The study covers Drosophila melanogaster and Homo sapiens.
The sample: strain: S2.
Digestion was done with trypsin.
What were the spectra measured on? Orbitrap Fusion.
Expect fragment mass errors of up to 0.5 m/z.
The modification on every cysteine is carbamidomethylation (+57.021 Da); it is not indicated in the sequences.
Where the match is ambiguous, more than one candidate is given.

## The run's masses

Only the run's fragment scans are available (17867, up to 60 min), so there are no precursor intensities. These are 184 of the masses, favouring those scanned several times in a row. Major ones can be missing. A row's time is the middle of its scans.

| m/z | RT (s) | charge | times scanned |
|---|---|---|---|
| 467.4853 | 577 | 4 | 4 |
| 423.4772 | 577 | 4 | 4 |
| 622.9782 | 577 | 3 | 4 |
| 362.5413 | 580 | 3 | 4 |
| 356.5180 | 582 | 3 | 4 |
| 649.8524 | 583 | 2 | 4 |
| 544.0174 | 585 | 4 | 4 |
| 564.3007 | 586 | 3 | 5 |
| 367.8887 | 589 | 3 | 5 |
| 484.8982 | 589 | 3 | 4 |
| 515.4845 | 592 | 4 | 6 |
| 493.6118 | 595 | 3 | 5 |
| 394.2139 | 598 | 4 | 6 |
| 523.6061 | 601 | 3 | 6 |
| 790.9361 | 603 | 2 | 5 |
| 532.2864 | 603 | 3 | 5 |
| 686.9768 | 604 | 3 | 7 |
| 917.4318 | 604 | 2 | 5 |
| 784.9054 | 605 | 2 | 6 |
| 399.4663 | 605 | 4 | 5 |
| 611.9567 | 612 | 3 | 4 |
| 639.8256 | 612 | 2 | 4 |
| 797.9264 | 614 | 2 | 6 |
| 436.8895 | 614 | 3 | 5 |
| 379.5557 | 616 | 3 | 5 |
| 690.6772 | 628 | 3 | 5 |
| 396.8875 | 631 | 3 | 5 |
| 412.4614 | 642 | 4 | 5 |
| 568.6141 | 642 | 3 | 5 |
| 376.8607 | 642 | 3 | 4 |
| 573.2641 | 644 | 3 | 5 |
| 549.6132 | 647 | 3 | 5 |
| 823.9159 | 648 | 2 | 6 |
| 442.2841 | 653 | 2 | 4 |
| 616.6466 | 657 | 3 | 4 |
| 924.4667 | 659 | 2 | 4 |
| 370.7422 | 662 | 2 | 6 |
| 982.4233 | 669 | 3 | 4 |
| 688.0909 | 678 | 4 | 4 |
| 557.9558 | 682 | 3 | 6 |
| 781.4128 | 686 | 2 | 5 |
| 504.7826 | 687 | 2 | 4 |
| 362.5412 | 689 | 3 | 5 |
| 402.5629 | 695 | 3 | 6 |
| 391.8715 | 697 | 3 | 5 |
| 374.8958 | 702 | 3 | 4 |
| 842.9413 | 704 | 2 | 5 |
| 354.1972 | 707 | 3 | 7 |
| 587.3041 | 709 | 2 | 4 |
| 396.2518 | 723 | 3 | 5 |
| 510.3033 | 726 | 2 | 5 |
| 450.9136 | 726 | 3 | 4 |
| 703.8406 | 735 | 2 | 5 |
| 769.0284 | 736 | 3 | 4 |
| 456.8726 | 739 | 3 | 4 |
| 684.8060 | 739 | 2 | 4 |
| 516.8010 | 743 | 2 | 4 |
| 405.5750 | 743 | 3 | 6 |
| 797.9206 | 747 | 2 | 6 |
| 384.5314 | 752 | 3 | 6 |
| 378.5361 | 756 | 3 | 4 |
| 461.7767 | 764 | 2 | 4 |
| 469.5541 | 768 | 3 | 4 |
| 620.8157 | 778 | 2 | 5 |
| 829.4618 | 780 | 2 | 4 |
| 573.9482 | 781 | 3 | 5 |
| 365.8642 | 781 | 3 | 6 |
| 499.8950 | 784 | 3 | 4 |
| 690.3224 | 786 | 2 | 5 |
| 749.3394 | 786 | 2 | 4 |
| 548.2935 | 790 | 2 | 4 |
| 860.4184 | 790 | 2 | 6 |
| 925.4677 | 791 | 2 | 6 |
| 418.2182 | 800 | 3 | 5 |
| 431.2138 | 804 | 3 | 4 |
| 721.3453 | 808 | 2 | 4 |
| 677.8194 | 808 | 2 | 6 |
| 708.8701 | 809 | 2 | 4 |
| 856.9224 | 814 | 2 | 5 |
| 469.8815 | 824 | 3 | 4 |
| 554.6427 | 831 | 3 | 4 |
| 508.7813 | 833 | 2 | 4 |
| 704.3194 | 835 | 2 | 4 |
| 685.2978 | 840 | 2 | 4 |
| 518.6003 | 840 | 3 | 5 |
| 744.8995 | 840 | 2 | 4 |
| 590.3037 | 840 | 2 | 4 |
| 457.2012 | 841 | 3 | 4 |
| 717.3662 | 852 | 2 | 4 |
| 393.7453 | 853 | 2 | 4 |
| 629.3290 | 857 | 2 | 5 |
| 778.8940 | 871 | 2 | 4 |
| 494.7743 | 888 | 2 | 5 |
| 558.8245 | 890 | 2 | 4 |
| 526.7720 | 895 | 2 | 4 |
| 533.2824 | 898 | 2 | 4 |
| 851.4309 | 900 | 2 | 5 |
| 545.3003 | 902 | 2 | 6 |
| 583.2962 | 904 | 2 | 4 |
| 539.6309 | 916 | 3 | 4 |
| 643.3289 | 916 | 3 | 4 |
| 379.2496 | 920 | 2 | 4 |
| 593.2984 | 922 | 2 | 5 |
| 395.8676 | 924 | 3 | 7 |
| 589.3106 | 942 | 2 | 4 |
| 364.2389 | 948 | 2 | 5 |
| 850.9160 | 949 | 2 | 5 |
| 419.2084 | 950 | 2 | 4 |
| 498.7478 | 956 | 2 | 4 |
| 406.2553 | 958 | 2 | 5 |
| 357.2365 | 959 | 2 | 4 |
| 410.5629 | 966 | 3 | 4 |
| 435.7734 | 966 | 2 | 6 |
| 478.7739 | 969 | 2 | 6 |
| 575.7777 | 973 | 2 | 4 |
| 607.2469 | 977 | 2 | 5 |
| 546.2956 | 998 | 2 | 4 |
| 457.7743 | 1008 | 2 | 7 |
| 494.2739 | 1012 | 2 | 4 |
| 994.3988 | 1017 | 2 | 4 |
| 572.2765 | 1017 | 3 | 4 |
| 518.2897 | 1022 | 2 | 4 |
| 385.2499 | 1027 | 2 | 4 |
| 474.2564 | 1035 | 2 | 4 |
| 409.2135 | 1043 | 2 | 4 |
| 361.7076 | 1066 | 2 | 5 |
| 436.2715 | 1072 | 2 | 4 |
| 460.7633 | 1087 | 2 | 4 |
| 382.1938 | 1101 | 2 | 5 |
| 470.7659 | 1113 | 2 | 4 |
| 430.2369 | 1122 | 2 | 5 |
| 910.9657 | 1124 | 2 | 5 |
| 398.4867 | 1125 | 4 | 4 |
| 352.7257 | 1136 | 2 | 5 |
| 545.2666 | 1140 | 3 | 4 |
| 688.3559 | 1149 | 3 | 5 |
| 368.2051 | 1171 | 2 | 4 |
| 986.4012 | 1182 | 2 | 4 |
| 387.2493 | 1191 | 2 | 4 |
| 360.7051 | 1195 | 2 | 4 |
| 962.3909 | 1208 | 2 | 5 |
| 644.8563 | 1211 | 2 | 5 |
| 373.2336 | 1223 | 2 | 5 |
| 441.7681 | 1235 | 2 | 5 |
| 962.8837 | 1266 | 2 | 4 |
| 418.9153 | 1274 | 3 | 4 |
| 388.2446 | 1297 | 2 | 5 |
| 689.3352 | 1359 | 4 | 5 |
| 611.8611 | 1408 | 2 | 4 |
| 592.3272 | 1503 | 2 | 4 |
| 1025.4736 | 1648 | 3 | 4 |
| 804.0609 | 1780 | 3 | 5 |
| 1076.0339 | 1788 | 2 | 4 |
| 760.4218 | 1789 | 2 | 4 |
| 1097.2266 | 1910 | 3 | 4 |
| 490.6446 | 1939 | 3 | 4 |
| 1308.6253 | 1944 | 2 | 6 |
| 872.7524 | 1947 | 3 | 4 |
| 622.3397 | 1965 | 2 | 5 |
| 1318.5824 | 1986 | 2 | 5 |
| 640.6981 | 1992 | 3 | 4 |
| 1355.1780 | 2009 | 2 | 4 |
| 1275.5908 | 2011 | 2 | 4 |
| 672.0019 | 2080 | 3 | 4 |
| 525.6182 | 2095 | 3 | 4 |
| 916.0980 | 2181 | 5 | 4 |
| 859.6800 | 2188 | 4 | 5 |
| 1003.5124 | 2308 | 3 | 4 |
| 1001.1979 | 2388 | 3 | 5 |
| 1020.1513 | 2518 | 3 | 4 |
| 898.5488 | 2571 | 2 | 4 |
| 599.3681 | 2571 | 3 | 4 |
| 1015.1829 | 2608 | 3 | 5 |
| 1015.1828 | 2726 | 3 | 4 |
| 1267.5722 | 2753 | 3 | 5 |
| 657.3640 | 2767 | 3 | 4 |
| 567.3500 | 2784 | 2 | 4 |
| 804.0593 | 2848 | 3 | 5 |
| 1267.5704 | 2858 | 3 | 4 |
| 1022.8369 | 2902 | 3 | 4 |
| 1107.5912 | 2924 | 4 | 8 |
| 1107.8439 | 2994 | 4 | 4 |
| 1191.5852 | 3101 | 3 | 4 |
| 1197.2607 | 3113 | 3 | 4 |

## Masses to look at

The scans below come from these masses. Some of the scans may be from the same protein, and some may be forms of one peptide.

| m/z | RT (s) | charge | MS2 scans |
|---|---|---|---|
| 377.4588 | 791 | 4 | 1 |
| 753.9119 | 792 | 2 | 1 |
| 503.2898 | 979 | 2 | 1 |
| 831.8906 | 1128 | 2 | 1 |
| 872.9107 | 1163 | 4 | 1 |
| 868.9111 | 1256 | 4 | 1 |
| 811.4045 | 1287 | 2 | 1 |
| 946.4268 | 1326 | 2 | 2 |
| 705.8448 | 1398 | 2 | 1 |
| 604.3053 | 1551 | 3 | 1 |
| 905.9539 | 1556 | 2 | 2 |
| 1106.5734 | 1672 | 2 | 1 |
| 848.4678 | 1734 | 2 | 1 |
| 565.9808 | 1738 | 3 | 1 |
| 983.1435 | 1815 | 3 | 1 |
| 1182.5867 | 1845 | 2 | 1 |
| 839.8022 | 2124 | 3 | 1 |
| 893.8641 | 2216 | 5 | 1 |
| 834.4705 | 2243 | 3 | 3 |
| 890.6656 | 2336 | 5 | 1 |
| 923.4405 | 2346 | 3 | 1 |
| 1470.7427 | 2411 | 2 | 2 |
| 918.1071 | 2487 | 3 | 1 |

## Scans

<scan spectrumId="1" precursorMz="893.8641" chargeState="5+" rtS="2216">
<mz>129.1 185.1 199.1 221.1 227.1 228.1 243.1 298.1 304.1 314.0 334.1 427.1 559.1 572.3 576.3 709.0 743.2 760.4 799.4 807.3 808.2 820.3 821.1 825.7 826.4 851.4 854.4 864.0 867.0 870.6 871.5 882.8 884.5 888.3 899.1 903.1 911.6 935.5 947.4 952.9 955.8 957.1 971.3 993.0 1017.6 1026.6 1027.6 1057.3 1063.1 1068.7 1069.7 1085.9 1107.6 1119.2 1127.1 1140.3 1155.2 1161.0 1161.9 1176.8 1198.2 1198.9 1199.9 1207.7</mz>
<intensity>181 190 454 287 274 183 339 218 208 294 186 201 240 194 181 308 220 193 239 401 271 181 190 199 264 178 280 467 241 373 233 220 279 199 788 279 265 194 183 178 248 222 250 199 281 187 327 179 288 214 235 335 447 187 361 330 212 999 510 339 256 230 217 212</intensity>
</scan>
Assigned peaks: 304.1 = y(2)+; 935.5 = y(7)+; 864.0 = y(14)++; 1127.1 = y(19)++; 1176.8 = y(20)++; 1161.0 = y(30)+++; 221.1 = b(2)+; 334.1 = b(3)+; 576.3 = b(5)+; 760.4 = b(7)+; 1107.6 = b(20)++ or y(29)+++
Proposed peptides:
1) GYINQALILCDGM(ox)LEHLGVVEANLVIHTTLPELNKFEER - 90%
Protein: RNA helicase (fs(1)Yb, A0A075BHV8)

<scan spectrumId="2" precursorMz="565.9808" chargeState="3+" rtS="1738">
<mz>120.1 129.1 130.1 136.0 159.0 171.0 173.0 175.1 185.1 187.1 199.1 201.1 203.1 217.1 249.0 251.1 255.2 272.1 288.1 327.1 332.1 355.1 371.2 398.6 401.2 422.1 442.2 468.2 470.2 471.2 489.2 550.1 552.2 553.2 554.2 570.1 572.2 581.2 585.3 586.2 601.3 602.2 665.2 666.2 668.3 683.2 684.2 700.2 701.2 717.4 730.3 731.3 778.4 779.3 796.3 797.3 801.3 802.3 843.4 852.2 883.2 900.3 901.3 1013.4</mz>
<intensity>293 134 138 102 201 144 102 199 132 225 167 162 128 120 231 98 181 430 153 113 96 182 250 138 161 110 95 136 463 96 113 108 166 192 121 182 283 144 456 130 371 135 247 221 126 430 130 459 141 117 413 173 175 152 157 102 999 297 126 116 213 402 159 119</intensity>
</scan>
Assigned peaks: 175.1 = y(1)+; 272.1 = y(2)+; 371.2 = y(3)+; 470.2 = y(4)+; 585.3 = y(5)+; 700.2 = y(6)+; 801.3 = y(7)+; 401.2 = y(7)++; 900.3 = y(8)+; 1013.4 = y(9)+; 570.1 = b(6)+; 683.2 = b(7)+; 796.3 = b(8)+; 398.6 = b(8)++; 552.2 = b(6)-H2O+; 553.2 = b(6)-NH3+; 665.2 = b(7)-H2O+; 778.4 = b(8)-H2O+; 471.2 = y(4)+ isotope; 586.2 = y(5)+ isotope; 684.2 = b(7)+ isotope; 701.2 = y(6)+ isotope; 797.3 = b(8)+ isotope; 802.3 = y(7)+ isotope; 901.3 = y(8)+ isotope
Proposed peptides:
1) QSPSGLLLVTDDVVPR - 99%
Protein: RNA helicase (fs(1)Yb, A0A075BHV8)

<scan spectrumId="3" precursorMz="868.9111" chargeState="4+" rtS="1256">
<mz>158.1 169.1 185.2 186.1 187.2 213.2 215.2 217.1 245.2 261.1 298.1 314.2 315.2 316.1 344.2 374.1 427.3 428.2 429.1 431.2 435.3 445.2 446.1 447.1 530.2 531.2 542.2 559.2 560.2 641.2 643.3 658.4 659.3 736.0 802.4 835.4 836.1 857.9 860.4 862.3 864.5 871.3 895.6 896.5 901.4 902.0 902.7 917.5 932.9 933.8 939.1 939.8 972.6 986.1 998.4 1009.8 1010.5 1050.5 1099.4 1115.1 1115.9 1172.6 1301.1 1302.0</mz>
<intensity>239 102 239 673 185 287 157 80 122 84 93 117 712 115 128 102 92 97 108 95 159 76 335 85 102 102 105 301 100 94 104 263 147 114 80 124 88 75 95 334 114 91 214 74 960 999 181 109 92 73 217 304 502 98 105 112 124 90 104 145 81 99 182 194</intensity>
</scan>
Assigned peaks: 431.2 = y(3)+; 530.2 = y(4)+; 435.3 = y(7)++; 736.0 = y(13)++; 986.1 = y(17)++; 1050.5 = y(18)++; 1115.1 = y(19)++; 1172.6 = y(20)++; 835.4 = y(21)+++; 1301.1 = y(22)++; 972.6 = y(25)+++; 186.1 = b(2)+; 315.2 = b(3)+; 446.1 = b(4)+; 559.2 = b(5)+; 658.4 = b(6)+; 169.1 = b(2)-NH3+; 298.1 = b(3)-NH3+; 428.2 = b(4)-H2O+; 158.1 = a(2)+ or y(1)-NH3+; 643.3 = y(5)+ or y(11)++; 901.4 = b(24)+++ or y(23)+++; 447.1 = b(4)+ isotope; 560.2 = b(5)+ isotope; 659.3 = b(6)+ isotope
Proposed peptides:
1) NAEMLVITPCDEENEKEGKGETEPEIVQQR - 99%
Protein: RNA helicase (fs(1)Yb, A0A075BHV8)

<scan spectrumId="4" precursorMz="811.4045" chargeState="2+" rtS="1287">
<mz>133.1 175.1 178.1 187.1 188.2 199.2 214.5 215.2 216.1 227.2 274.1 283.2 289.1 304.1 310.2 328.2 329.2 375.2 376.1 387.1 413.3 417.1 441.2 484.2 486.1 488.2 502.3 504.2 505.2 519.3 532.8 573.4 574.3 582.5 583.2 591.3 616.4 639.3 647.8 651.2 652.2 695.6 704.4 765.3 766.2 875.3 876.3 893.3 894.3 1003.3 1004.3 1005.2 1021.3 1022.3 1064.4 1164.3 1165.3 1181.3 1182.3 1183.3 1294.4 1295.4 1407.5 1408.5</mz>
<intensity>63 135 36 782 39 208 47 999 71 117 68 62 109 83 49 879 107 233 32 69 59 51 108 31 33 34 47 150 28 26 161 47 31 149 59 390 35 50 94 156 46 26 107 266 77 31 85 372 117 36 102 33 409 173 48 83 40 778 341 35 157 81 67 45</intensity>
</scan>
Assigned peaks: 175.1 = y(1)+; 304.1 = y(2)+; 375.2 = y(3)+; 504.2 = y(4)+; 651.2 = y(5)+; 765.3 = y(6)+; 893.3 = y(7)+; 1021.3 = y(8)+; 1181.3 = y(9)+; 591.3 = y(9)++; 1294.4 = y(10)+; 647.8 = y(10)++; 1407.5 = y(11)+; 704.4 = y(11)++; 215.2 = b(2)+; 328.2 = b(3)+; 441.2 = b(4)+; 486.1 = y(4)-H2O+; 875.3 = y(7)-H2O+; 876.3 = y(7)-NH3+; 1003.3 = y(8)-H2O+; 1004.3 = y(8)-NH3+; 1164.3 = y(9)-NH3+; 310.2 = b(3)-H2O+; 583.2 = b(5)-H2O+; 187.1 = a(2)+; 413.3 = a(4)+; 573.4 = a(5)+; 376.1 = y(3)+ isotope; 505.2 = y(4)+ isotope; 652.2 = y(5)+ isotope; 766.2 = y(6)+ isotope; 894.3 = y(7)+ isotope; 1005.2 = y(8)-NH3+ isotope; 1022.3 = y(8)+ isotope; 1165.3 = y(9)-NH3+ isotope; 1182.3 = y(9)+ isotope; 1295.4 = y(10)+ isotope; 1408.5 = y(11)+ isotope
Proposed peptides:
1) TILICQQNFEAER - 99%
Protein: RNA helicase (fs(1)Yb, A0A075BHV8)

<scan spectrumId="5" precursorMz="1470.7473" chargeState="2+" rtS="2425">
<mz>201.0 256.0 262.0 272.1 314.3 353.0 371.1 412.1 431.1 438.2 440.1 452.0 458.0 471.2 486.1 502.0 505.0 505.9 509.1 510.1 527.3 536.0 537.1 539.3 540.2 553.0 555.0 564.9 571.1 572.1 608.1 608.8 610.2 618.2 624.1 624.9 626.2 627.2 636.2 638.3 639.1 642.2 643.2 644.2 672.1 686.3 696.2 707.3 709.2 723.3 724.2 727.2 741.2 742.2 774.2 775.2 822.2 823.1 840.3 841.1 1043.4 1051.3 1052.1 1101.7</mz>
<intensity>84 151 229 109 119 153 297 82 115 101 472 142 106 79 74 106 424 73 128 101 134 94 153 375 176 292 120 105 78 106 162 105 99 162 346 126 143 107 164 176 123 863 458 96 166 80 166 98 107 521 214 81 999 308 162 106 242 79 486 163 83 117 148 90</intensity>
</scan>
Assigned peaks: 262.0 = y(2)+; 505.0 = y(4)+; 618.2 = y(5)+; 774.2 = y(7)+; 1051.3 = y(9)+; 371.1 = b(4)+; 458.0 = b(5)+; 571.1 = b(6)+; 642.2 = b(7)+; 741.2 = b(8)+; 840.3 = b(9)+; 431.1 = y(3)-NH3+; 353.0 = b(4)-H2O+; 440.1 = b(5)-H2O+; 553.0 = b(6)-H2O+; 624.1 = b(7)-H2O+; 723.3 = b(8)-H2O+; 822.2 = b(9)-H2O+; 505.9 = y(4)+ isotope; 643.2 = b(7)+ isotope; 724.2 = b(8)-H2O+ isotope; 742.2 = b(8)+ isotope; 823.1 = b(9)-H2O+ isotope; 841.1 = b(9)+ isotope
Proposed peptides:
1) DSPASLAVVPFSAVGITYNNYGVLGWSR - 90%
Protein: RNA helicase (fs(1)Yb, A0A075BHV8)

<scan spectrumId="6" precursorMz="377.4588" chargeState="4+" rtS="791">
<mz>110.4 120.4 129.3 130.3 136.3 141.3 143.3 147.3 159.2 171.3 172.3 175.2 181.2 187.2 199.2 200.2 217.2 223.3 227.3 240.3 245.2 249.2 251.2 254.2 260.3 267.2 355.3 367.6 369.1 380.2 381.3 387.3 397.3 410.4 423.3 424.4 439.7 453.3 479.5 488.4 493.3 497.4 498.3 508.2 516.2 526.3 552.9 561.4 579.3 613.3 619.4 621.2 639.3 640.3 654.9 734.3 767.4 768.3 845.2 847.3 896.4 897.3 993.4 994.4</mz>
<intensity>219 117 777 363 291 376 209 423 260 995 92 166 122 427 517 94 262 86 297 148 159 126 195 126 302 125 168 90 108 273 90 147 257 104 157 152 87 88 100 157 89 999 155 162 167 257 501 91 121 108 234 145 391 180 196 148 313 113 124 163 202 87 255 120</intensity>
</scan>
Assigned peaks: 147.3 = y(1)+; 260.3 = y(2)+; 397.3 = y(3)+; 526.3 = y(4)+; 639.3 = y(5)+; 767.4 = y(6)+; 896.4 = y(7)+; 993.4 = y(8)+; 497.4 = y(8)++; 619.4 = y(10)++; 654.9 = y(11)++; 380.2 = y(3)-NH3+; 508.2 = y(4)-H2O+; 621.2 = y(5)-H2O+; 171.3 = a(2)+; 199.2 = b(2)+ or y(3)++; 381.3 = y(3)-NH3+ isotope; 640.3 = y(5)+ isotope; 768.3 = y(6)+ isotope; 897.3 = y(7)+ isotope; 994.4 = y(8)+ isotope
Proposed peptides:
1) VVADEPEKIEHLK - 99%
Protein: RNA helicase (fs(1)Yb, A0A075BHV8)

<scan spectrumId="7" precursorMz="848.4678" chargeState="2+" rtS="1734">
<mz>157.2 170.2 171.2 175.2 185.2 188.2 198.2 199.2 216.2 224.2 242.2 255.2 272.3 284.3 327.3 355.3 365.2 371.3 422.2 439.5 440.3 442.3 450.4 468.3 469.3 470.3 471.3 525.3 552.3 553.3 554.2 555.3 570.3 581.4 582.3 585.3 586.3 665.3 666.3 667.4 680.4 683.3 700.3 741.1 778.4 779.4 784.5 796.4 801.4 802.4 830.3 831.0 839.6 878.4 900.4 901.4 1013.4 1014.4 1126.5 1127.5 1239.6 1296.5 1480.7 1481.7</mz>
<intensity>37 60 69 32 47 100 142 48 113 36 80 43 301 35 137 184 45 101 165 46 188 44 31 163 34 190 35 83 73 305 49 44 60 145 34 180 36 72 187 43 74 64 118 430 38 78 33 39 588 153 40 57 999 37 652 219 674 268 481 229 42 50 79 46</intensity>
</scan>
Same neutral mass as scan 2, in a different charge state and at about the same time. Shared peaks include scan 2's y(2)+, y(3)+, y(4)+, y(5)+, y(6)+, y(7)+, y(8)+ and y(9)+.
Assigned peaks: 175.2 = y(1)+; 272.3 = y(2)+; 371.3 = y(3)+; 470.3 = y(4)+; 585.3 = y(5)+; 700.3 = y(6)+; 801.4 = y(7)+; 900.4 = y(8)+; 1013.4 = y(9)+; 1126.5 = y(10)+; 1239.6 = y(11)+; 1296.5 = y(12)+; 1480.7 = y(14)+; 741.1 = y(14)++; 216.2 = b(2)+; 570.3 = b(6)+; 796.4 = b(8)+; 157.2 = y(1)-H2O+; 255.2 = y(2)-NH3+; 198.2 = b(2)-H2O+; 440.3 = b(5)-NH3+; 552.3 = b(6)-H2O+; 553.3 = b(6)-NH3+; 665.3 = b(7)-H2O+; 666.3 = b(7)-NH3+; 778.4 = b(8)-H2O+; 779.4 = b(8)-NH3+; 878.4 = b(9)-NH3+; 188.2 = a(2)+; 839.6 = parent-H2O++; 471.3 = y(4)+ isotope; 554.2 = b(6)-NH3+ isotope; 586.3 = y(5)+ isotope; 667.4 = b(7)-NH3+ isotope; 802.4 = y(7)+ isotope; 901.4 = y(8)+ isotope; 1014.4 = y(9)+ isotope; 1127.5 = y(10)+ isotope; 1481.7 = y(14)+ isotope
Proposed peptides:
1) QSPSGLLLVTDDVVPR - 99%
Protein: RNA helicase (fs(1)Yb, A0A075BHV8)

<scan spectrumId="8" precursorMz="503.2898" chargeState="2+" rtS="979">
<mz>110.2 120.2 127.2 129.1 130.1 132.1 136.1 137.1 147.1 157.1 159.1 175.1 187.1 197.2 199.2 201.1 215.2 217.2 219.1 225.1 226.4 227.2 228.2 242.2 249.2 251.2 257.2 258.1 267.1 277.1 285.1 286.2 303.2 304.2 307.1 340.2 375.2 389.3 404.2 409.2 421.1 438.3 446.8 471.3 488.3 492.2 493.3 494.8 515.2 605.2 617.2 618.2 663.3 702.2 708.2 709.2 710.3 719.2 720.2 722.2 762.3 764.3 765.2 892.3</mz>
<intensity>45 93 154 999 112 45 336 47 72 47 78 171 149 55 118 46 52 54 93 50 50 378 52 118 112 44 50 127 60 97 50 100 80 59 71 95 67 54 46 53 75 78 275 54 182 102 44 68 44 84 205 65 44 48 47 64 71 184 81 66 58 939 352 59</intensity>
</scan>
Assigned peaks: 175.1 = y(1)+; 375.2 = y(3)+; 488.3 = y(4)+; 617.2 = y(5)+; 764.3 = y(6)+; 446.8 = y(7)++; 242.2 = b(2)+; 389.3 = b(3)+; 157.1 = y(1)-H2O+; 286.2 = y(2)-H2O+; 471.3 = y(4)-NH3+; 225.1 = b(2)-NH3+; 120.2 = Imm-F; 618.2 = y(5)+ isotope; 765.2 = y(6)+ isotope
Proposed peptides:
1) LKFELAER - 99%
Protein: RNA helicase (fs(1)Yb, A0A075BHV8)

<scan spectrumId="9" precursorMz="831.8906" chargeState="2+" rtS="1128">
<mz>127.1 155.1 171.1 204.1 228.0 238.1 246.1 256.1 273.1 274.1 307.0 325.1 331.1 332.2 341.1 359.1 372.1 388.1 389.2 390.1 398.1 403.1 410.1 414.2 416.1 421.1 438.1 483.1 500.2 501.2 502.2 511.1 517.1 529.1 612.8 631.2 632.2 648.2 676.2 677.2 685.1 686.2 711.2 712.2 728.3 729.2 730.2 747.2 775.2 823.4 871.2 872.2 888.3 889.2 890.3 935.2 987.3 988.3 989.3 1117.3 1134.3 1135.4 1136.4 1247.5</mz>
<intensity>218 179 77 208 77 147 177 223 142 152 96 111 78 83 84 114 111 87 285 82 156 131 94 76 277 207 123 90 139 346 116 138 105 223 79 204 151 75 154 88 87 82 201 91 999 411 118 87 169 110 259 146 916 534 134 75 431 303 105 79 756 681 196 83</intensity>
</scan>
Assigned peaks: 204.1 = y(2)+; 332.2 = y(3)+; 389.2 = y(4)+; 517.1 = y(5)+; 631.2 = y(6)+; 728.3 = y(7)+; 888.3 = y(8)+; 987.3 = y(9)+; 1134.3 = y(10)+; 1247.5 = y(11)+; 155.1 = b(2)+; 256.1 = b(3)+; 416.1 = b(4)+; 529.1 = b(5)+; 676.2 = b(6)+; 775.2 = b(7)+; 935.2 = b(8)+; 372.1 = y(4)-NH3+; 500.2 = y(5)-NH3+; 711.2 = y(7)-NH3+; 871.2 = y(8)-NH3+; 1117.3 = y(10)-NH3+; 238.1 = b(3)-H2O+; 398.1 = b(4)-H2O+; 511.1 = b(5)-H2O+; 127.1 = a(2)+; 228.0 = a(3)+; 388.1 = a(4)+; 501.2 = a(5)+; 648.2 = a(6)+; 390.1 = y(4)+ isotope; 677.2 = b(6)+ isotope; 712.2 = y(7)-NH3+ isotope; 729.2 = y(7)+ isotope; 872.2 = y(8)-NH3+ isotope; 889.2 = y(8)+ isotope; 988.3 = y(9)+ isotope; 1135.4 = y(10)+ isotope
Proposed peptides:
1) GPTCIFVCPNQGQGK - 99%
Protein: RNA helicase (fs(1)Yb, A0A075BHV8)

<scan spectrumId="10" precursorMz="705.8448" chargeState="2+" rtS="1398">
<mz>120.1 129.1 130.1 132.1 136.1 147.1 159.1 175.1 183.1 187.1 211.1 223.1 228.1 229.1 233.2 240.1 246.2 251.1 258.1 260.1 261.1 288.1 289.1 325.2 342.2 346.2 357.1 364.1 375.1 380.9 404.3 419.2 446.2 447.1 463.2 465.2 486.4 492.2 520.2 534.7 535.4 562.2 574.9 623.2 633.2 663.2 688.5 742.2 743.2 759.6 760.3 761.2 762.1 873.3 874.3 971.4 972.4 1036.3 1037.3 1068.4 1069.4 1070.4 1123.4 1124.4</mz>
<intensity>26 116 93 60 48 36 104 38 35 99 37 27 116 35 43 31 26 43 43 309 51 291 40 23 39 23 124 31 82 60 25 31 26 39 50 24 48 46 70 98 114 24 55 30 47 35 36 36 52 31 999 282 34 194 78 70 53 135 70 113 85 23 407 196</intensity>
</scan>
Assigned peaks: 175.1 = y(1)+; 463.2 = y(3)+; 562.2 = y(4)+; 663.2 = y(5)+; 760.3 = y(6)+; 873.3 = y(7)+; 1036.3 = y(8)+; 1123.4 = y(9)+; 288.1 = b(2)+; 375.1 = b(3)+; 742.2 = y(6)-H2O+; 743.2 = y(6)-NH3+; 357.1 = b(3)-H2O+; 520.2 = b(4)-H2O+; 633.2 = b(5)-H2O+; 260.1 = a(2)+; 623.2 = a(5)+; 136.1 = Imm-Y; 159.1 = Imm-W; 761.2 = y(6)+ isotope; 874.3 = y(7)+ isotope; 1037.3 = y(8)+ isotope; 1124.4 = y(9)+ isotope
Proposed peptides:
1) TWSYLPTVCQR - 99%
Protein: RNA helicase (fs(1)Yb, A0A075BHV8)

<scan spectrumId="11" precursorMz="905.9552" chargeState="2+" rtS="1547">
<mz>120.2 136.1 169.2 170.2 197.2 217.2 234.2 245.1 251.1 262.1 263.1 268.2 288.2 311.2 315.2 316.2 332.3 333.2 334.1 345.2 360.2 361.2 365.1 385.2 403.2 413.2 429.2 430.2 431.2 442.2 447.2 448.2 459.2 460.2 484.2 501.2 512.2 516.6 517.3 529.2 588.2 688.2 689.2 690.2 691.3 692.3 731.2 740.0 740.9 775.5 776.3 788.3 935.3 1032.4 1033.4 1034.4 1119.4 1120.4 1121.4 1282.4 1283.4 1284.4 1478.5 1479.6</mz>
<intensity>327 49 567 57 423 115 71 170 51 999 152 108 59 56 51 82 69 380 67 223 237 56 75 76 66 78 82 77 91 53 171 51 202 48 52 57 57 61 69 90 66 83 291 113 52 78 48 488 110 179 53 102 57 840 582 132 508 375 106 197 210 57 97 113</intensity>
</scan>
Assigned peaks: 345.2 = y(3)+; 459.2 = y(4)+; 588.2 = y(5)+; 689.2 = y(6)+; 788.3 = y(7)+; 935.3 = y(8)+; 1032.4 = y(9)+; 516.6 = y(9)++; 1119.4 = y(10)+; 1282.4 = y(11)+; 1478.5 = y(13)+; 740.0 = y(13)++; 775.5 = y(14)++; 262.1 = b(2)+; 333.2 = b(3)+; 529.2 = b(5)+; 692.3 = b(6)+; 442.2 = y(4)-NH3+; 245.1 = b(2)-NH3+; 315.2 = b(3)-H2O+; 316.2 = b(3)-NH3+; 413.2 = b(4)-NH3+; 512.2 = b(5)-NH3+; 234.2 = a(2)+; 501.2 = a(5)+; 136.1 = Imm-Y; 460.2 = y(4)+ isotope; 690.2 = y(6)+ isotope; 1033.4 = y(9)+ isotope; 1120.4 = y(10)+ isotope
Proposed peptides:
1) FNAPVYSPFVTENPTK - 99%
Protein: RNA helicase (fs(1)Yb, A0A075BHV8)

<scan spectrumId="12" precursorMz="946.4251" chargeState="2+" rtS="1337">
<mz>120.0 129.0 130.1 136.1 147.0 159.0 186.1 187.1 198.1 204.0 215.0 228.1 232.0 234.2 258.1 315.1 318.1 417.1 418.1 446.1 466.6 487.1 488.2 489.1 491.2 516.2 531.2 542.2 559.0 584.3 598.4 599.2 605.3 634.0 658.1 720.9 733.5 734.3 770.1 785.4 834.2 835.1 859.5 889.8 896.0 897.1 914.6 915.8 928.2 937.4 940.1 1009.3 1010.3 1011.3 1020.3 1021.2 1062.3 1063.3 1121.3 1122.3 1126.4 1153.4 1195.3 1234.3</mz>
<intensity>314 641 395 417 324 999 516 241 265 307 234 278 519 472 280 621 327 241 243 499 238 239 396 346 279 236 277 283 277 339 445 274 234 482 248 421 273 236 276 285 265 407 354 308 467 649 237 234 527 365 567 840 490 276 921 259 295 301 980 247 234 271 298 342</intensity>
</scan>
Compared with scan 3, the neutral mass is about 1580.78 Da lighter. Recurring here: scan 3's b(2)+, b(3)+, b(4)+, b(5)+ and b(6)+.
Assigned peaks: 147.0 = y(1)+; 1020.3 = y(8)+; 1121.3 = y(9)+; 1234.3 = y(10)+; 186.1 = b(2)+; 315.1 = b(3)+; 446.1 = b(4)+; 559.0 = b(5)+; 658.1 = b(6)+; 129.0 = y(1)-H2O+; 258.1 = y(2)-H2O+; 542.2 = b(5)-NH3+; 418.1 = a(4)+; 531.2 = a(5)+; 937.4 = parent-H2O++; 1021.2 = y(8)+ isotope; 1122.3 = y(9)+ isotope
Proposed peptides:
1) NAEMLVITPCDEENEK - 99%
Protein: RNA helicase (fs(1)Yb, A0A075BHV8)

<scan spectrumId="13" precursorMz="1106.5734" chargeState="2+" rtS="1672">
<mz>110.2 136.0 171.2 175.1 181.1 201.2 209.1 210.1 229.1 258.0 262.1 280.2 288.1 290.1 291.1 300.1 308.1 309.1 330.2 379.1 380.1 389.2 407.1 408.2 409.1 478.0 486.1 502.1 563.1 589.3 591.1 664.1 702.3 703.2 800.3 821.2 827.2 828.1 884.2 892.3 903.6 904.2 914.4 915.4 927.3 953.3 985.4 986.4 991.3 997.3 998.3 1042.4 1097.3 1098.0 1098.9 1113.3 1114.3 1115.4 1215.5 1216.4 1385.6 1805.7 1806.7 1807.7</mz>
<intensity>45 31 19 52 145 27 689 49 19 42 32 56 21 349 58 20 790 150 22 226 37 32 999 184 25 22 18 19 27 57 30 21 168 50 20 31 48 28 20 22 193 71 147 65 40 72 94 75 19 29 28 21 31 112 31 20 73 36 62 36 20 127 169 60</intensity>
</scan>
Assigned peaks: 175.1 = y(1)+; 288.1 = y(2)+; 502.1 = y(4)+; 589.3 = y(5)+; 702.3 = y(6)+; 914.4 = y(8)+; 985.4 = y(9)+; 1114.3 = y(10)+; 1215.5 = y(11)+; 1385.6 = y(13)+; 1805.7 = y(16)+; 903.6 = y(16)++; 209.1 = b(2)+; 308.1 = b(3)+; 407.1 = b(4)+; 664.1 = b(6)+; 827.2 = b(7)+; 884.2 = b(8)+; 997.3 = b(9)+; 800.3 = y(7)-NH3+; 290.1 = b(3)-H2O+; 389.2 = b(4)-H2O+; 486.1 = b(5)-H2O+; 181.1 = a(2)+; 280.2 = a(3)+; 379.1 = a(4)+; 136.0 = Imm-Y; 408.2 = b(4)+ isotope; 703.2 = y(6)+ isotope; 828.1 = b(7)+ isotope; 915.4 = y(8)+ isotope; 986.4 = y(9)+ isotope; 1115.4 = y(10)+ isotope; 1216.4 = y(11)+ isotope; 1806.7 = y(16)+ isotope
Proposed peptides:
1) HAVVPCYGLTEAPDISTIIR - 99%
Protein: RNA helicase (fs(1)Yb, A0A075BHV8)

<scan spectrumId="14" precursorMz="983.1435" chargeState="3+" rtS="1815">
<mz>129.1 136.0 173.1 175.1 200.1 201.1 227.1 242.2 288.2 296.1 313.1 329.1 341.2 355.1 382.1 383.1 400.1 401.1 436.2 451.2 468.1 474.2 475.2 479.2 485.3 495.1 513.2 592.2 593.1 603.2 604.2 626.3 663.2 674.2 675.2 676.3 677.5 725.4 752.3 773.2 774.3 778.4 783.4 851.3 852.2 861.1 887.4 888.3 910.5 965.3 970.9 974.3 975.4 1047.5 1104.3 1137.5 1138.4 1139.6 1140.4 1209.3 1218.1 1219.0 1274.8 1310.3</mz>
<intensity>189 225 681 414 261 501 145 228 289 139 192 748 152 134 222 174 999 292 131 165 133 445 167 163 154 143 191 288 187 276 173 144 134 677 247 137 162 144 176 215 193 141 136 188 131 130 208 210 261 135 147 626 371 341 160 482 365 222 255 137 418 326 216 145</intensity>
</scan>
Assigned peaks: 175.1 = y(1)+; 288.2 = y(2)+; 474.2 = y(3)+; 603.2 = y(4)+; 674.2 = y(5)+; 773.2 = y(6)+; 887.4 = y(7)+; 974.3 = y(8)+; 1137.5 = y(9)+; 1047.5 = y(17)++; 1140.4 = y(19)++; 1218.1 = y(21)++; 1274.8 = y(22)++; 1310.3 = y(23)++; 201.1 = b(2)+; 329.1 = b(3)+; 400.1 = b(4)+; 513.2 = b(5)+; 783.4 = b(8)+; 382.1 = b(4)-H2O+; 495.1 = b(5)-H2O+; 173.1 = a(2)+; 136.0 = Imm-Y; 401.1 = b(4)+ isotope; 475.2 = y(3)+ isotope; 675.2 = y(5)+ isotope; 975.4 = y(8)+ isotope; 1138.4 = y(9)+ isotope
Proposed peptides:
1) SLQAIGVNAHICVSEACYSNVAEWLR - 99%
Protein: RNA helicase (fs(1)Yb, A0A075BHV8)

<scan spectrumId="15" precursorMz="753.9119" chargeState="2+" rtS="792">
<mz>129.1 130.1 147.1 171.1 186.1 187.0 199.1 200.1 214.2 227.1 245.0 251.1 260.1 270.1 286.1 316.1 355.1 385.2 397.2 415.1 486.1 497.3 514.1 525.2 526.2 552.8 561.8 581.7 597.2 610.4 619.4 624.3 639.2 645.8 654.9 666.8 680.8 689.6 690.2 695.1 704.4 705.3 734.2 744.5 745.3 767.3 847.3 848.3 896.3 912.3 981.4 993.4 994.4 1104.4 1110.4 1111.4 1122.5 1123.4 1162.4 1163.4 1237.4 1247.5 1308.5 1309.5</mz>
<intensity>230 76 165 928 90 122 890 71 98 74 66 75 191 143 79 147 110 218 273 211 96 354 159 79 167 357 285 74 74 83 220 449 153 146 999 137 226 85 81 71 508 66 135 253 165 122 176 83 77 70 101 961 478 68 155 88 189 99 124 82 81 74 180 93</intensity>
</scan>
The same neutral mass as scan 6, at another charge and at about the same time. Shared peaks include scan 6's y(4)+, y(5)+, y(6)+, y(7)+, y(8)+, y(8)++, y(10)++ and y(11)++.
Assigned peaks: 147.1 = y(1)+; 260.1 = y(2)+; 397.2 = y(3)+; 526.2 = y(4)+; 639.2 = y(5)+; 767.3 = y(6)+; 896.3 = y(7)+; 993.4 = y(8)+; 497.3 = y(8)++; 1122.5 = y(9)+; 561.8 = y(9)++; 1237.4 = y(10)+; 619.4 = y(10)++; 1308.5 = y(11)+; 654.9 = y(11)++; 704.4 = y(12)++; 199.1 = b(2)+; 270.1 = b(3)+; 385.2 = b(4)+; 514.1 = b(5)+; 981.4 = b(9)+; 1110.4 = b(10)+; 1247.5 = b(11)+; 624.3 = b(11)++; 680.8 = b(12)++; 129.1 = y(1)-H2O+; 1104.4 = y(9)-H2O+; 552.8 = y(9)-H2O++; 171.1 = a(2)+; 486.1 = a(5)+; 994.4 = y(8)+ isotope; 1111.4 = b(10)+ isotope; 1123.4 = y(9)+ isotope; 1309.5 = y(11)+ isotope
Proposed peptides:
1) VVADEPEKIEHLK - 99%
Protein: RNA helicase (fs(1)Yb, A0A075BHV8)

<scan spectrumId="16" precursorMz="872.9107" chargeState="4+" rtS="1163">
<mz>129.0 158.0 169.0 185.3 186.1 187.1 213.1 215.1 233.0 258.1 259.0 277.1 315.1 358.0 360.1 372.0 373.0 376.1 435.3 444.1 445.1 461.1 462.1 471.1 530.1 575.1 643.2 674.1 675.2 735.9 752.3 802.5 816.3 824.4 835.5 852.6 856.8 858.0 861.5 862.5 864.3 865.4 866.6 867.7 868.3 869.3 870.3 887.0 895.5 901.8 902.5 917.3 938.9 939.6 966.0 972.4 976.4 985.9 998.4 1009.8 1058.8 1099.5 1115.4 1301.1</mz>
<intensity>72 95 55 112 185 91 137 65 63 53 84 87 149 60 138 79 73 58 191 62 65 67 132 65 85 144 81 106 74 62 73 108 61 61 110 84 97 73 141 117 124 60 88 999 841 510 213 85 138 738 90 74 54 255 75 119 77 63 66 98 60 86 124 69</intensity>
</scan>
Against scan 3, the neutral mass is about 16.00 Da heavier. Recurring here: scan 3's b(3)+, y(4)+, y(7)++, y(13)++, y(17)++, y(19)++, y(21)+++ and y(22)++. Moved by the same mass: scan 3's b(4)+ to 462.1, b(5)+ to 575.1, b(6)+ to 674.1.
Assigned peaks: 530.1 = y(4)+; 643.2 = y(5)+; 435.3 = y(7)++; 998.4 = y(8)+; 1099.5 = y(9)+; 735.9 = y(13)++; 864.3 = y(15)++; 985.9 = y(17)++; 1115.4 = y(19)++; 835.5 = y(21)+++; 1301.1 = y(22)++; 867.7 = y(22)+++; 901.8 = y(23)+++; 1058.8 = y(27)+++; 186.1 = b(2)+; 315.1 = b(3)+; 462.1 = b(4)+; 575.1 = b(5)+; 674.1 = b(6)+; 169.0 = b(2)-NH3+; 444.1 = b(4)-H2O+; 445.1 = b(4)-NH3+; 1009.8 = b(17)++ or y(26)+++; 868.3 = parent-H2O++++
Proposed peptides:
1) NAEM(ox)LVITPCDEENEKEGKGETEPEIVQQR - 99%
Protein: RNA helicase (fs(1)Yb, A0A075BHV8)

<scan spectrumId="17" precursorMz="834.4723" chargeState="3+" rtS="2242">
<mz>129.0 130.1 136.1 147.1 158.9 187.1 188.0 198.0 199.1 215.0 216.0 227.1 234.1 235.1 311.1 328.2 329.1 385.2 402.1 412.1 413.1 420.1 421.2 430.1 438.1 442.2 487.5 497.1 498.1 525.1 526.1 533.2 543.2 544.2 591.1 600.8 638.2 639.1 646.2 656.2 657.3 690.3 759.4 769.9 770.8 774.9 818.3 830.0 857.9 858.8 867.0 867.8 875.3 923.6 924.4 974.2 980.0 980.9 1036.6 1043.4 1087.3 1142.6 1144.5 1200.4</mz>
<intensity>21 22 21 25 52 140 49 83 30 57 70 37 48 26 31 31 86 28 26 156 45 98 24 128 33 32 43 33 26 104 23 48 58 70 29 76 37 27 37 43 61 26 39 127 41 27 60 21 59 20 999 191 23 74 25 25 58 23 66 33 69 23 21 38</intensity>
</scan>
Assigned peaks: 147.1 = y(1)+; 234.1 = y(2)+; 420.1 = y(3)+; 533.2 = y(4)+; 646.2 = y(5)+; 759.4 = y(6)+; 1142.6 = y(10)+; 769.9 = y(14)++; 818.3 = y(15)++; 867.0 = y(16)++; 923.6 = y(17)++; 980.0 = y(18)++; 1036.6 = y(19)++; 1087.3 = y(20)++; 215.0 = b(2)+; 329.1 = b(3)+; 430.1 = b(4)+; 543.2 = b(5)+; 656.2 = b(6)+; 129.0 = y(1)-H2O+; 216.0 = y(2)-H2O+; 198.0 = b(2)-NH3+; 311.1 = b(3)-H2O+; 412.1 = b(4)-H2O+; 525.1 = b(5)-H2O+; 638.2 = b(6)-H2O+; 187.1 = a(2)+; 158.9 = Imm-W; 421.2 = y(3)+ isotope; 526.1 = b(5)-H2O+ isotope
Proposed peptides:
1) DVNTILLPPHGAMVGQVLLLWSK - 99%
Protein: RNA helicase (fs(1)Yb, A0A075BHV8)

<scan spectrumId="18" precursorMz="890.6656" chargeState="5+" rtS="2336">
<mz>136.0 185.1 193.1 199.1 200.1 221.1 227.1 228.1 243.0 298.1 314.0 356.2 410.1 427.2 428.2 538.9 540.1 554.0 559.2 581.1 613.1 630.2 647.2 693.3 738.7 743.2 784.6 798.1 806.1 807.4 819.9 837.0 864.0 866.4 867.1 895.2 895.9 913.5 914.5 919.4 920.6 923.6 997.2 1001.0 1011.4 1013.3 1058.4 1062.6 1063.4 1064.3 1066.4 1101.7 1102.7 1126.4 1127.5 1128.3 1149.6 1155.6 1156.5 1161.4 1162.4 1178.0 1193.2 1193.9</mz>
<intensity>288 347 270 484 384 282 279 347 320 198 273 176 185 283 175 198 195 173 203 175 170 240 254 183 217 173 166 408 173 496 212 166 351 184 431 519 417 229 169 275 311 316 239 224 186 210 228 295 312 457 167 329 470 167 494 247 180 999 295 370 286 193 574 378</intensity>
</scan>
Relative to scan 1, this peptide measures about 15.99 Da lighter. Recurring here: scan 1's b(2)+, y(14)++ and y(19)++. Shifted by that mass, divided by the ion's charge: that scan's y(30)+++ to 1155.6.
Assigned peaks: 1161.4 = y(9)+; 807.4 = y(13)++; 864.0 = y(14)++; 913.5 = y(15)++; 1062.6 = y(18)++; 1127.5 = y(19)++; 837.0 = y(22)+++; 920.6 = y(24)+++; 1001.0 = y(26)+++; 1155.6 = y(30)+++; 1193.2 = y(31)+++; 221.1 = b(2)+; 647.2 = b(6)+; 559.2 = b(5)-NH3+; 193.1 = a(2)+; 136.0 = Imm-Y; 1162.4 = y(9)+ isotope
Proposed peptides:
1) GYINQALILCDGMLEHLGVVEANLVIHTTLPELNKFEER - 99%
Protein: RNA helicase (fs(1)Yb, A0A075BHV8)

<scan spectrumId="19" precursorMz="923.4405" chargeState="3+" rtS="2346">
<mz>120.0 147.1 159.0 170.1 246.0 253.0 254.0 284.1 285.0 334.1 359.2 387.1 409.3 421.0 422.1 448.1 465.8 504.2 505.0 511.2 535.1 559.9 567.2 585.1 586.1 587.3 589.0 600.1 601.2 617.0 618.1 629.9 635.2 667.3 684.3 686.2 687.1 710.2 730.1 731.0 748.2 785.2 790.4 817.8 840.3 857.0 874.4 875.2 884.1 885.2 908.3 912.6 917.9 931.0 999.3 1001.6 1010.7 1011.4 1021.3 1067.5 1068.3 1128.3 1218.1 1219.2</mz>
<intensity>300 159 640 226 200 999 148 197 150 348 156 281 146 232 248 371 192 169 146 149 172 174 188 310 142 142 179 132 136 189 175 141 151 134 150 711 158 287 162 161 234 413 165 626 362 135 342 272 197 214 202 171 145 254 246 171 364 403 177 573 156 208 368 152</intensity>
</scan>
Assigned peaks: 147.1 = y(1)+; 448.1 = y(3)+; 585.1 = y(4)+; 686.2 = y(5)+; 785.2 = y(6)+; 999.3 = y(8)+; 1128.3 = y(9)+; 817.8 = y(15)++; 874.4 = y(16)++; 931.0 = y(17)++; 1011.4 = y(18)++; 1067.5 = y(19)++; 1218.1 = y(22)++; 334.1 = b(2)+; 421.0 = b(3)+; 635.2 = b(5)+; 748.2 = b(6)+; 908.3 = b(7)+; 1021.3 = b(8)+; 885.2 = b(16)++; 567.2 = y(4)-H2O+; 120.0 = Imm-F; 159.0 = Imm-W; 586.1 = y(4)+ isotope; 687.1 = y(5)+ isotope
Proposed peptides:
1) WM(ox)STLLCLLGSASGFEDVVTHWDK - 99%
Protein: RNA helicase (fs(1)Yb, A0A075BHV8)

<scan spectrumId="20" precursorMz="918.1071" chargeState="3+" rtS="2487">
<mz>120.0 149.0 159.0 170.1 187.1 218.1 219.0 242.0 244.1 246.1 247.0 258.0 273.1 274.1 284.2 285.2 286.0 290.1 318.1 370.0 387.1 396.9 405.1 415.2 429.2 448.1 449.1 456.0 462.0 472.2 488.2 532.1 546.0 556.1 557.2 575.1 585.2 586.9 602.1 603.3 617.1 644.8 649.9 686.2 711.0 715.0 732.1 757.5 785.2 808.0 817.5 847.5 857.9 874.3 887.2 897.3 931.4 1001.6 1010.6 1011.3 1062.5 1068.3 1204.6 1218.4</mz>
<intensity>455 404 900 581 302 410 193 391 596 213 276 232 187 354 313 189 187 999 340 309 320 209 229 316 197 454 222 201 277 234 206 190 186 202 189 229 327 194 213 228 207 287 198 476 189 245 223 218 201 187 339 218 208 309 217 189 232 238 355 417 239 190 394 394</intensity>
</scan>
Compared with scan 19, this peptide measures about 16.00 Da lighter. Shared peaks include scan 19's y(3)+, y(4)+, y(5)+, y(6)+, y(16)++, y(17)++, y(18)++ and y(22)++. Shifted by that mass: scan 19's b(2)+ to 318.1, b(3)+ to 405.1, b(6)+ to 732.1.
Assigned peaks: 448.1 = y(3)+; 585.2 = y(4)+; 686.2 = y(5)+; 785.2 = y(6)+; 874.3 = y(16)++; 931.4 = y(17)++; 1011.3 = y(18)++; 1218.4 = y(22)++; 318.1 = b(2)+; 405.1 = b(3)+; 732.1 = b(6)+; 711.0 = b(13)++; 387.1 = b(3)-H2O+; 488.2 = b(4)-H2O+; 290.1 = a(2)+; 120.0 = Imm-F; 159.0 = Imm-W
Proposed peptides:
1) WMSTLLCLLGSASGFEDVVTHWDK - 90%
Protein: RNA helicase (fs(1)Yb, A0A075BHV8)

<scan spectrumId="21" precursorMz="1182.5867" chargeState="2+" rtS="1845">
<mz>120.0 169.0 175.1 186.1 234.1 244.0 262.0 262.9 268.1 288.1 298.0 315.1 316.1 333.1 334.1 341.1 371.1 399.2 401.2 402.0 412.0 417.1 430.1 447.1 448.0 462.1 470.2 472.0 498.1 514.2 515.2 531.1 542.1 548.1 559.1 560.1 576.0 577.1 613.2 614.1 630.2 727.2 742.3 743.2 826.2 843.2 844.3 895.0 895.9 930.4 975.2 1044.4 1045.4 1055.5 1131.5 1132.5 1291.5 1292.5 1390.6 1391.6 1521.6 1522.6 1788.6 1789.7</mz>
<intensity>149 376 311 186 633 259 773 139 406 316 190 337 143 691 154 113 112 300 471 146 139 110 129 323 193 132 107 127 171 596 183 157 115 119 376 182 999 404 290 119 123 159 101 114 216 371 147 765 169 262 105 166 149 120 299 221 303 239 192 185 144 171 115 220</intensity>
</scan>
Assigned peaks: 175.1 = y(1)+; 288.1 = y(2)+; 401.2 = y(3)+; 514.2 = y(4)+; 613.2 = y(5)+; 742.3 = y(6)+; 930.4 = y(8)+; 1044.4 = y(9)+; 1131.5 = y(10)+; 1291.5 = y(11)+; 1390.6 = y(12)+; 1521.6 = y(13)+; 895.0 = y(16)++; 262.0 = b(2)+; 333.1 = b(3)+; 447.1 = b(4)+; 576.0 = b(5)+; 843.2 = b(8)+; 244.0 = b(2)-H2O+; 315.1 = b(3)-H2O+; 430.1 = b(4)-NH3+; 559.1 = b(5)-NH3+; 727.2 = b(7)-NH3+; 826.2 = b(8)-NH3+; 234.1 = a(2)+; 548.1 = a(5)+; 120.0 = Imm-F; 402.0 = y(3)+ isotope; 515.2 = y(4)+ isotope; 560.1 = b(5)-NH3+ isotope; 577.1 = b(5)+ isotope; 614.1 = y(5)+ isotope; 844.3 = b(8)+ isotope; 1132.5 = y(10)+ isotope; 1292.5 = y(11)+ isotope; 1391.6 = y(12)+ isotope
Proposed peptides:
1) NFANEPAVMVCSNSTEVLLLR - 99%
Protein: RNA helicase (fs(1)Yb, A0A075BHV8)

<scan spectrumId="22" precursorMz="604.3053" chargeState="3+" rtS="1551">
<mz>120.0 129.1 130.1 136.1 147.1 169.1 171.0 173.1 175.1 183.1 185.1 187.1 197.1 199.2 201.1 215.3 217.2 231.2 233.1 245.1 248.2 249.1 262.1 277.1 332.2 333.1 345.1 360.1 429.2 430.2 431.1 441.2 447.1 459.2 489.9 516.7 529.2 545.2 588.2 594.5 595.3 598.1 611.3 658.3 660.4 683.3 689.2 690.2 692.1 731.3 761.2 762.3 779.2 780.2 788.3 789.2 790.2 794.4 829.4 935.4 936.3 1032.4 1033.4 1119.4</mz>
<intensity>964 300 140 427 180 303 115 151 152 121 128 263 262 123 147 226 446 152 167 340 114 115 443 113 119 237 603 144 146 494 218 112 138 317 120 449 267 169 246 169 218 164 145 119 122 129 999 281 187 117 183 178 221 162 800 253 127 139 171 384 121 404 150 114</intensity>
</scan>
The same neutral mass as scan 11, at another charge and at about the same time. Recurring here: scan 11's y(4)+, y(5)+, y(6)+, y(7)+, y(8)+, y(9)+, y(9)++ and y(10)+.
Assigned peaks: 147.1 = y(1)+; 248.2 = y(2)+; 345.1 = y(3)+; 173.1 = y(3)++; 459.2 = y(4)+; 588.2 = y(5)+; 689.2 = y(6)+; 788.3 = y(7)+; 935.4 = y(8)+; 1032.4 = y(9)+; 516.7 = y(9)++; 1119.4 = y(10)+; 262.1 = b(2)+; 333.1 = b(3)+; 430.2 = b(4)+; 529.2 = b(5)+; 692.1 = b(6)+; 779.2 = b(7)+; 129.1 = y(1)-H2O+; 441.2 = y(4)-H2O+; 245.1 = b(2)-NH3+; 761.2 = b(7)-H2O+; 120.0 = Imm-F; 136.1 = Imm-Y; 690.2 = y(6)+ isotope; 789.2 = y(7)+ isotope; 936.3 = y(8)+ isotope; 1033.4 = y(9)+ isotope
Proposed peptides:
1) FNAPVYSPFVTENPTK - 99%
Protein: RNA helicase (fs(1)Yb, A0A075BHV8)

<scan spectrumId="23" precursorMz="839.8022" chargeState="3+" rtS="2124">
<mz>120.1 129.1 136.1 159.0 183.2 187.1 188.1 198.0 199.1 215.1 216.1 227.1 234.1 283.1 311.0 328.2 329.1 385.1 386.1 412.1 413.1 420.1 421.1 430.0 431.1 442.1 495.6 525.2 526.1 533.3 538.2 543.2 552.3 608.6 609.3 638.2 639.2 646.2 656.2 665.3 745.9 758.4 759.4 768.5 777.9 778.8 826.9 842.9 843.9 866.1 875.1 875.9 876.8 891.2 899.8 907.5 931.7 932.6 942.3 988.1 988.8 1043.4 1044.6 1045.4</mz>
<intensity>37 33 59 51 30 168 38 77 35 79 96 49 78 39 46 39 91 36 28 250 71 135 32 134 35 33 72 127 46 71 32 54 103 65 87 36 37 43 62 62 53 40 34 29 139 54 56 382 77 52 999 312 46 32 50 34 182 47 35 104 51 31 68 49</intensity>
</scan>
Against scan 17, this peptide measures about 15.99 Da heavier. The peaks in common include that scan's b(2)+, b(3)+, b(4)+, b(5)+, b(6)+, y(2)+, y(3)+ and y(4)+. Shifted by that mass, divided by the ion's charge: scan 17's y(14)++ to 777.9, y(16)++ to 875.1, y(17)++ to 931.7, y(18)++ to 988.1, y(19)++ to 1044.6.
Assigned peaks: 234.1 = y(2)+; 420.1 = y(3)+; 533.3 = y(4)+; 777.9 = y(14)++; 875.1 = y(16)++; 931.7 = y(17)++; 988.1 = y(18)++; 1044.6 = y(19)++; 215.1 = b(2)+; 329.1 = b(3)+; 430.0 = b(4)+; 543.2 = b(5)+; 656.2 = b(6)+; 129.1 = y(1)-H2O+; 216.1 = y(2)-H2O+; 311.0 = b(3)-H2O+; 412.1 = b(4)-H2O+; 525.2 = b(5)-H2O+; 187.1 = a(2)+; 159.0 = Imm-W; 421.1 = y(3)+ isotope; 431.1 = b(4)+ isotope; 526.1 = b(5)-H2O+ isotope
Proposed peptides:
1) DVNTILLPPHGAM(ox)VGQVLLLWSK - 99%
Protein: RNA helicase (fs(1)Yb, A0A075BHV8)

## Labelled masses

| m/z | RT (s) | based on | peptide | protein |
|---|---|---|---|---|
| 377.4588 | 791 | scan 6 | VVADEPEKIEHLK | fs(1)Yb |
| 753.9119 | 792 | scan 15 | VVADEPEKIEHLK | fs(1)Yb |
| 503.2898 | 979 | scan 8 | LKFELAER | fs(1)Yb |
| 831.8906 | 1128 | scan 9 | GPTCIFVCPNQGQGK | fs(1)Yb |
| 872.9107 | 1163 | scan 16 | NAEM(ox)LVITPCDEENEKEGKGETEPEIVQQR | fs(1)Yb |
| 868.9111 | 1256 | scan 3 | NAEMLVITPCDEENEKEGKGETEPEIVQQR | fs(1)Yb |
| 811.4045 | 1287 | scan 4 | TILICQQNFEAER | fs(1)Yb |
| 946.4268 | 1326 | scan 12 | NAEMLVITPCDEENEK | fs(1)Yb |
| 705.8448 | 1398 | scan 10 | TWSYLPTVCQR | fs(1)Yb |
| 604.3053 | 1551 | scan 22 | FNAPVYSPFVTENPTK | fs(1)Yb |
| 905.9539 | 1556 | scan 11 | FNAPVYSPFVTENPTK | fs(1)Yb |
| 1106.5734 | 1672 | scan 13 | HAVVPCYGLTEAPDISTIIR | fs(1)Yb |
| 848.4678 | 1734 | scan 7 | QSPSGLLLVTDDVVPR | fs(1)Yb |
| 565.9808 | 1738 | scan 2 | QSPSGLLLVTDDVVPR | fs(1)Yb |
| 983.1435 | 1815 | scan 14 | SLQAIGVNAHICVSEACYSNVAEWLR | fs(1)Yb |
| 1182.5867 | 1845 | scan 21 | NFANEPAVMVCSNSTEVLLLR | fs(1)Yb |
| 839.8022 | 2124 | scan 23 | DVNTILLPPHGAM(ox)VGQVLLLWSK | fs(1)Yb |
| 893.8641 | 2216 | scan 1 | GYINQALILCDGM(ox)LEHLGVVEANLVIHTTLPELNKFEER | fs(1)Yb |
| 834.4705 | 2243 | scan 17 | DVNTILLPPHGAMVGQVLLLWSK | fs(1)Yb |
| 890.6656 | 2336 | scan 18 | GYINQALILCDGMLEHLGVVEANLVIHTTLPELNKFEER | fs(1)Yb |
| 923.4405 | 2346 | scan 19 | WM(ox)STLLCLLGSASGFEDVVTHWDK | fs(1)Yb |
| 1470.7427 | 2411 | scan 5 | DSPASLAVVPFSAVGITYNNYGVLGWSR | fs(1)Yb |
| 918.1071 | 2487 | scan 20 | WMSTLLCLLGSASGFEDVVTHWDK | fs(1)Yb |

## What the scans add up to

- Scans 1, 2, 3, 4, 5, 6, 7, 8, 9, 10, 11, 12, 13, 14, 15, 16, 17, 18, 19, 20, 21, 22 and 23: 16 peptides of RNA helicase (fs(1)Yb, A0A075BHV8). These scans cover residues 50-132, 142-171, 259-274, 335-382, 423-433, 447-461, 466-489, 615-627, 635-655 and 657-698 of its 1046 residues.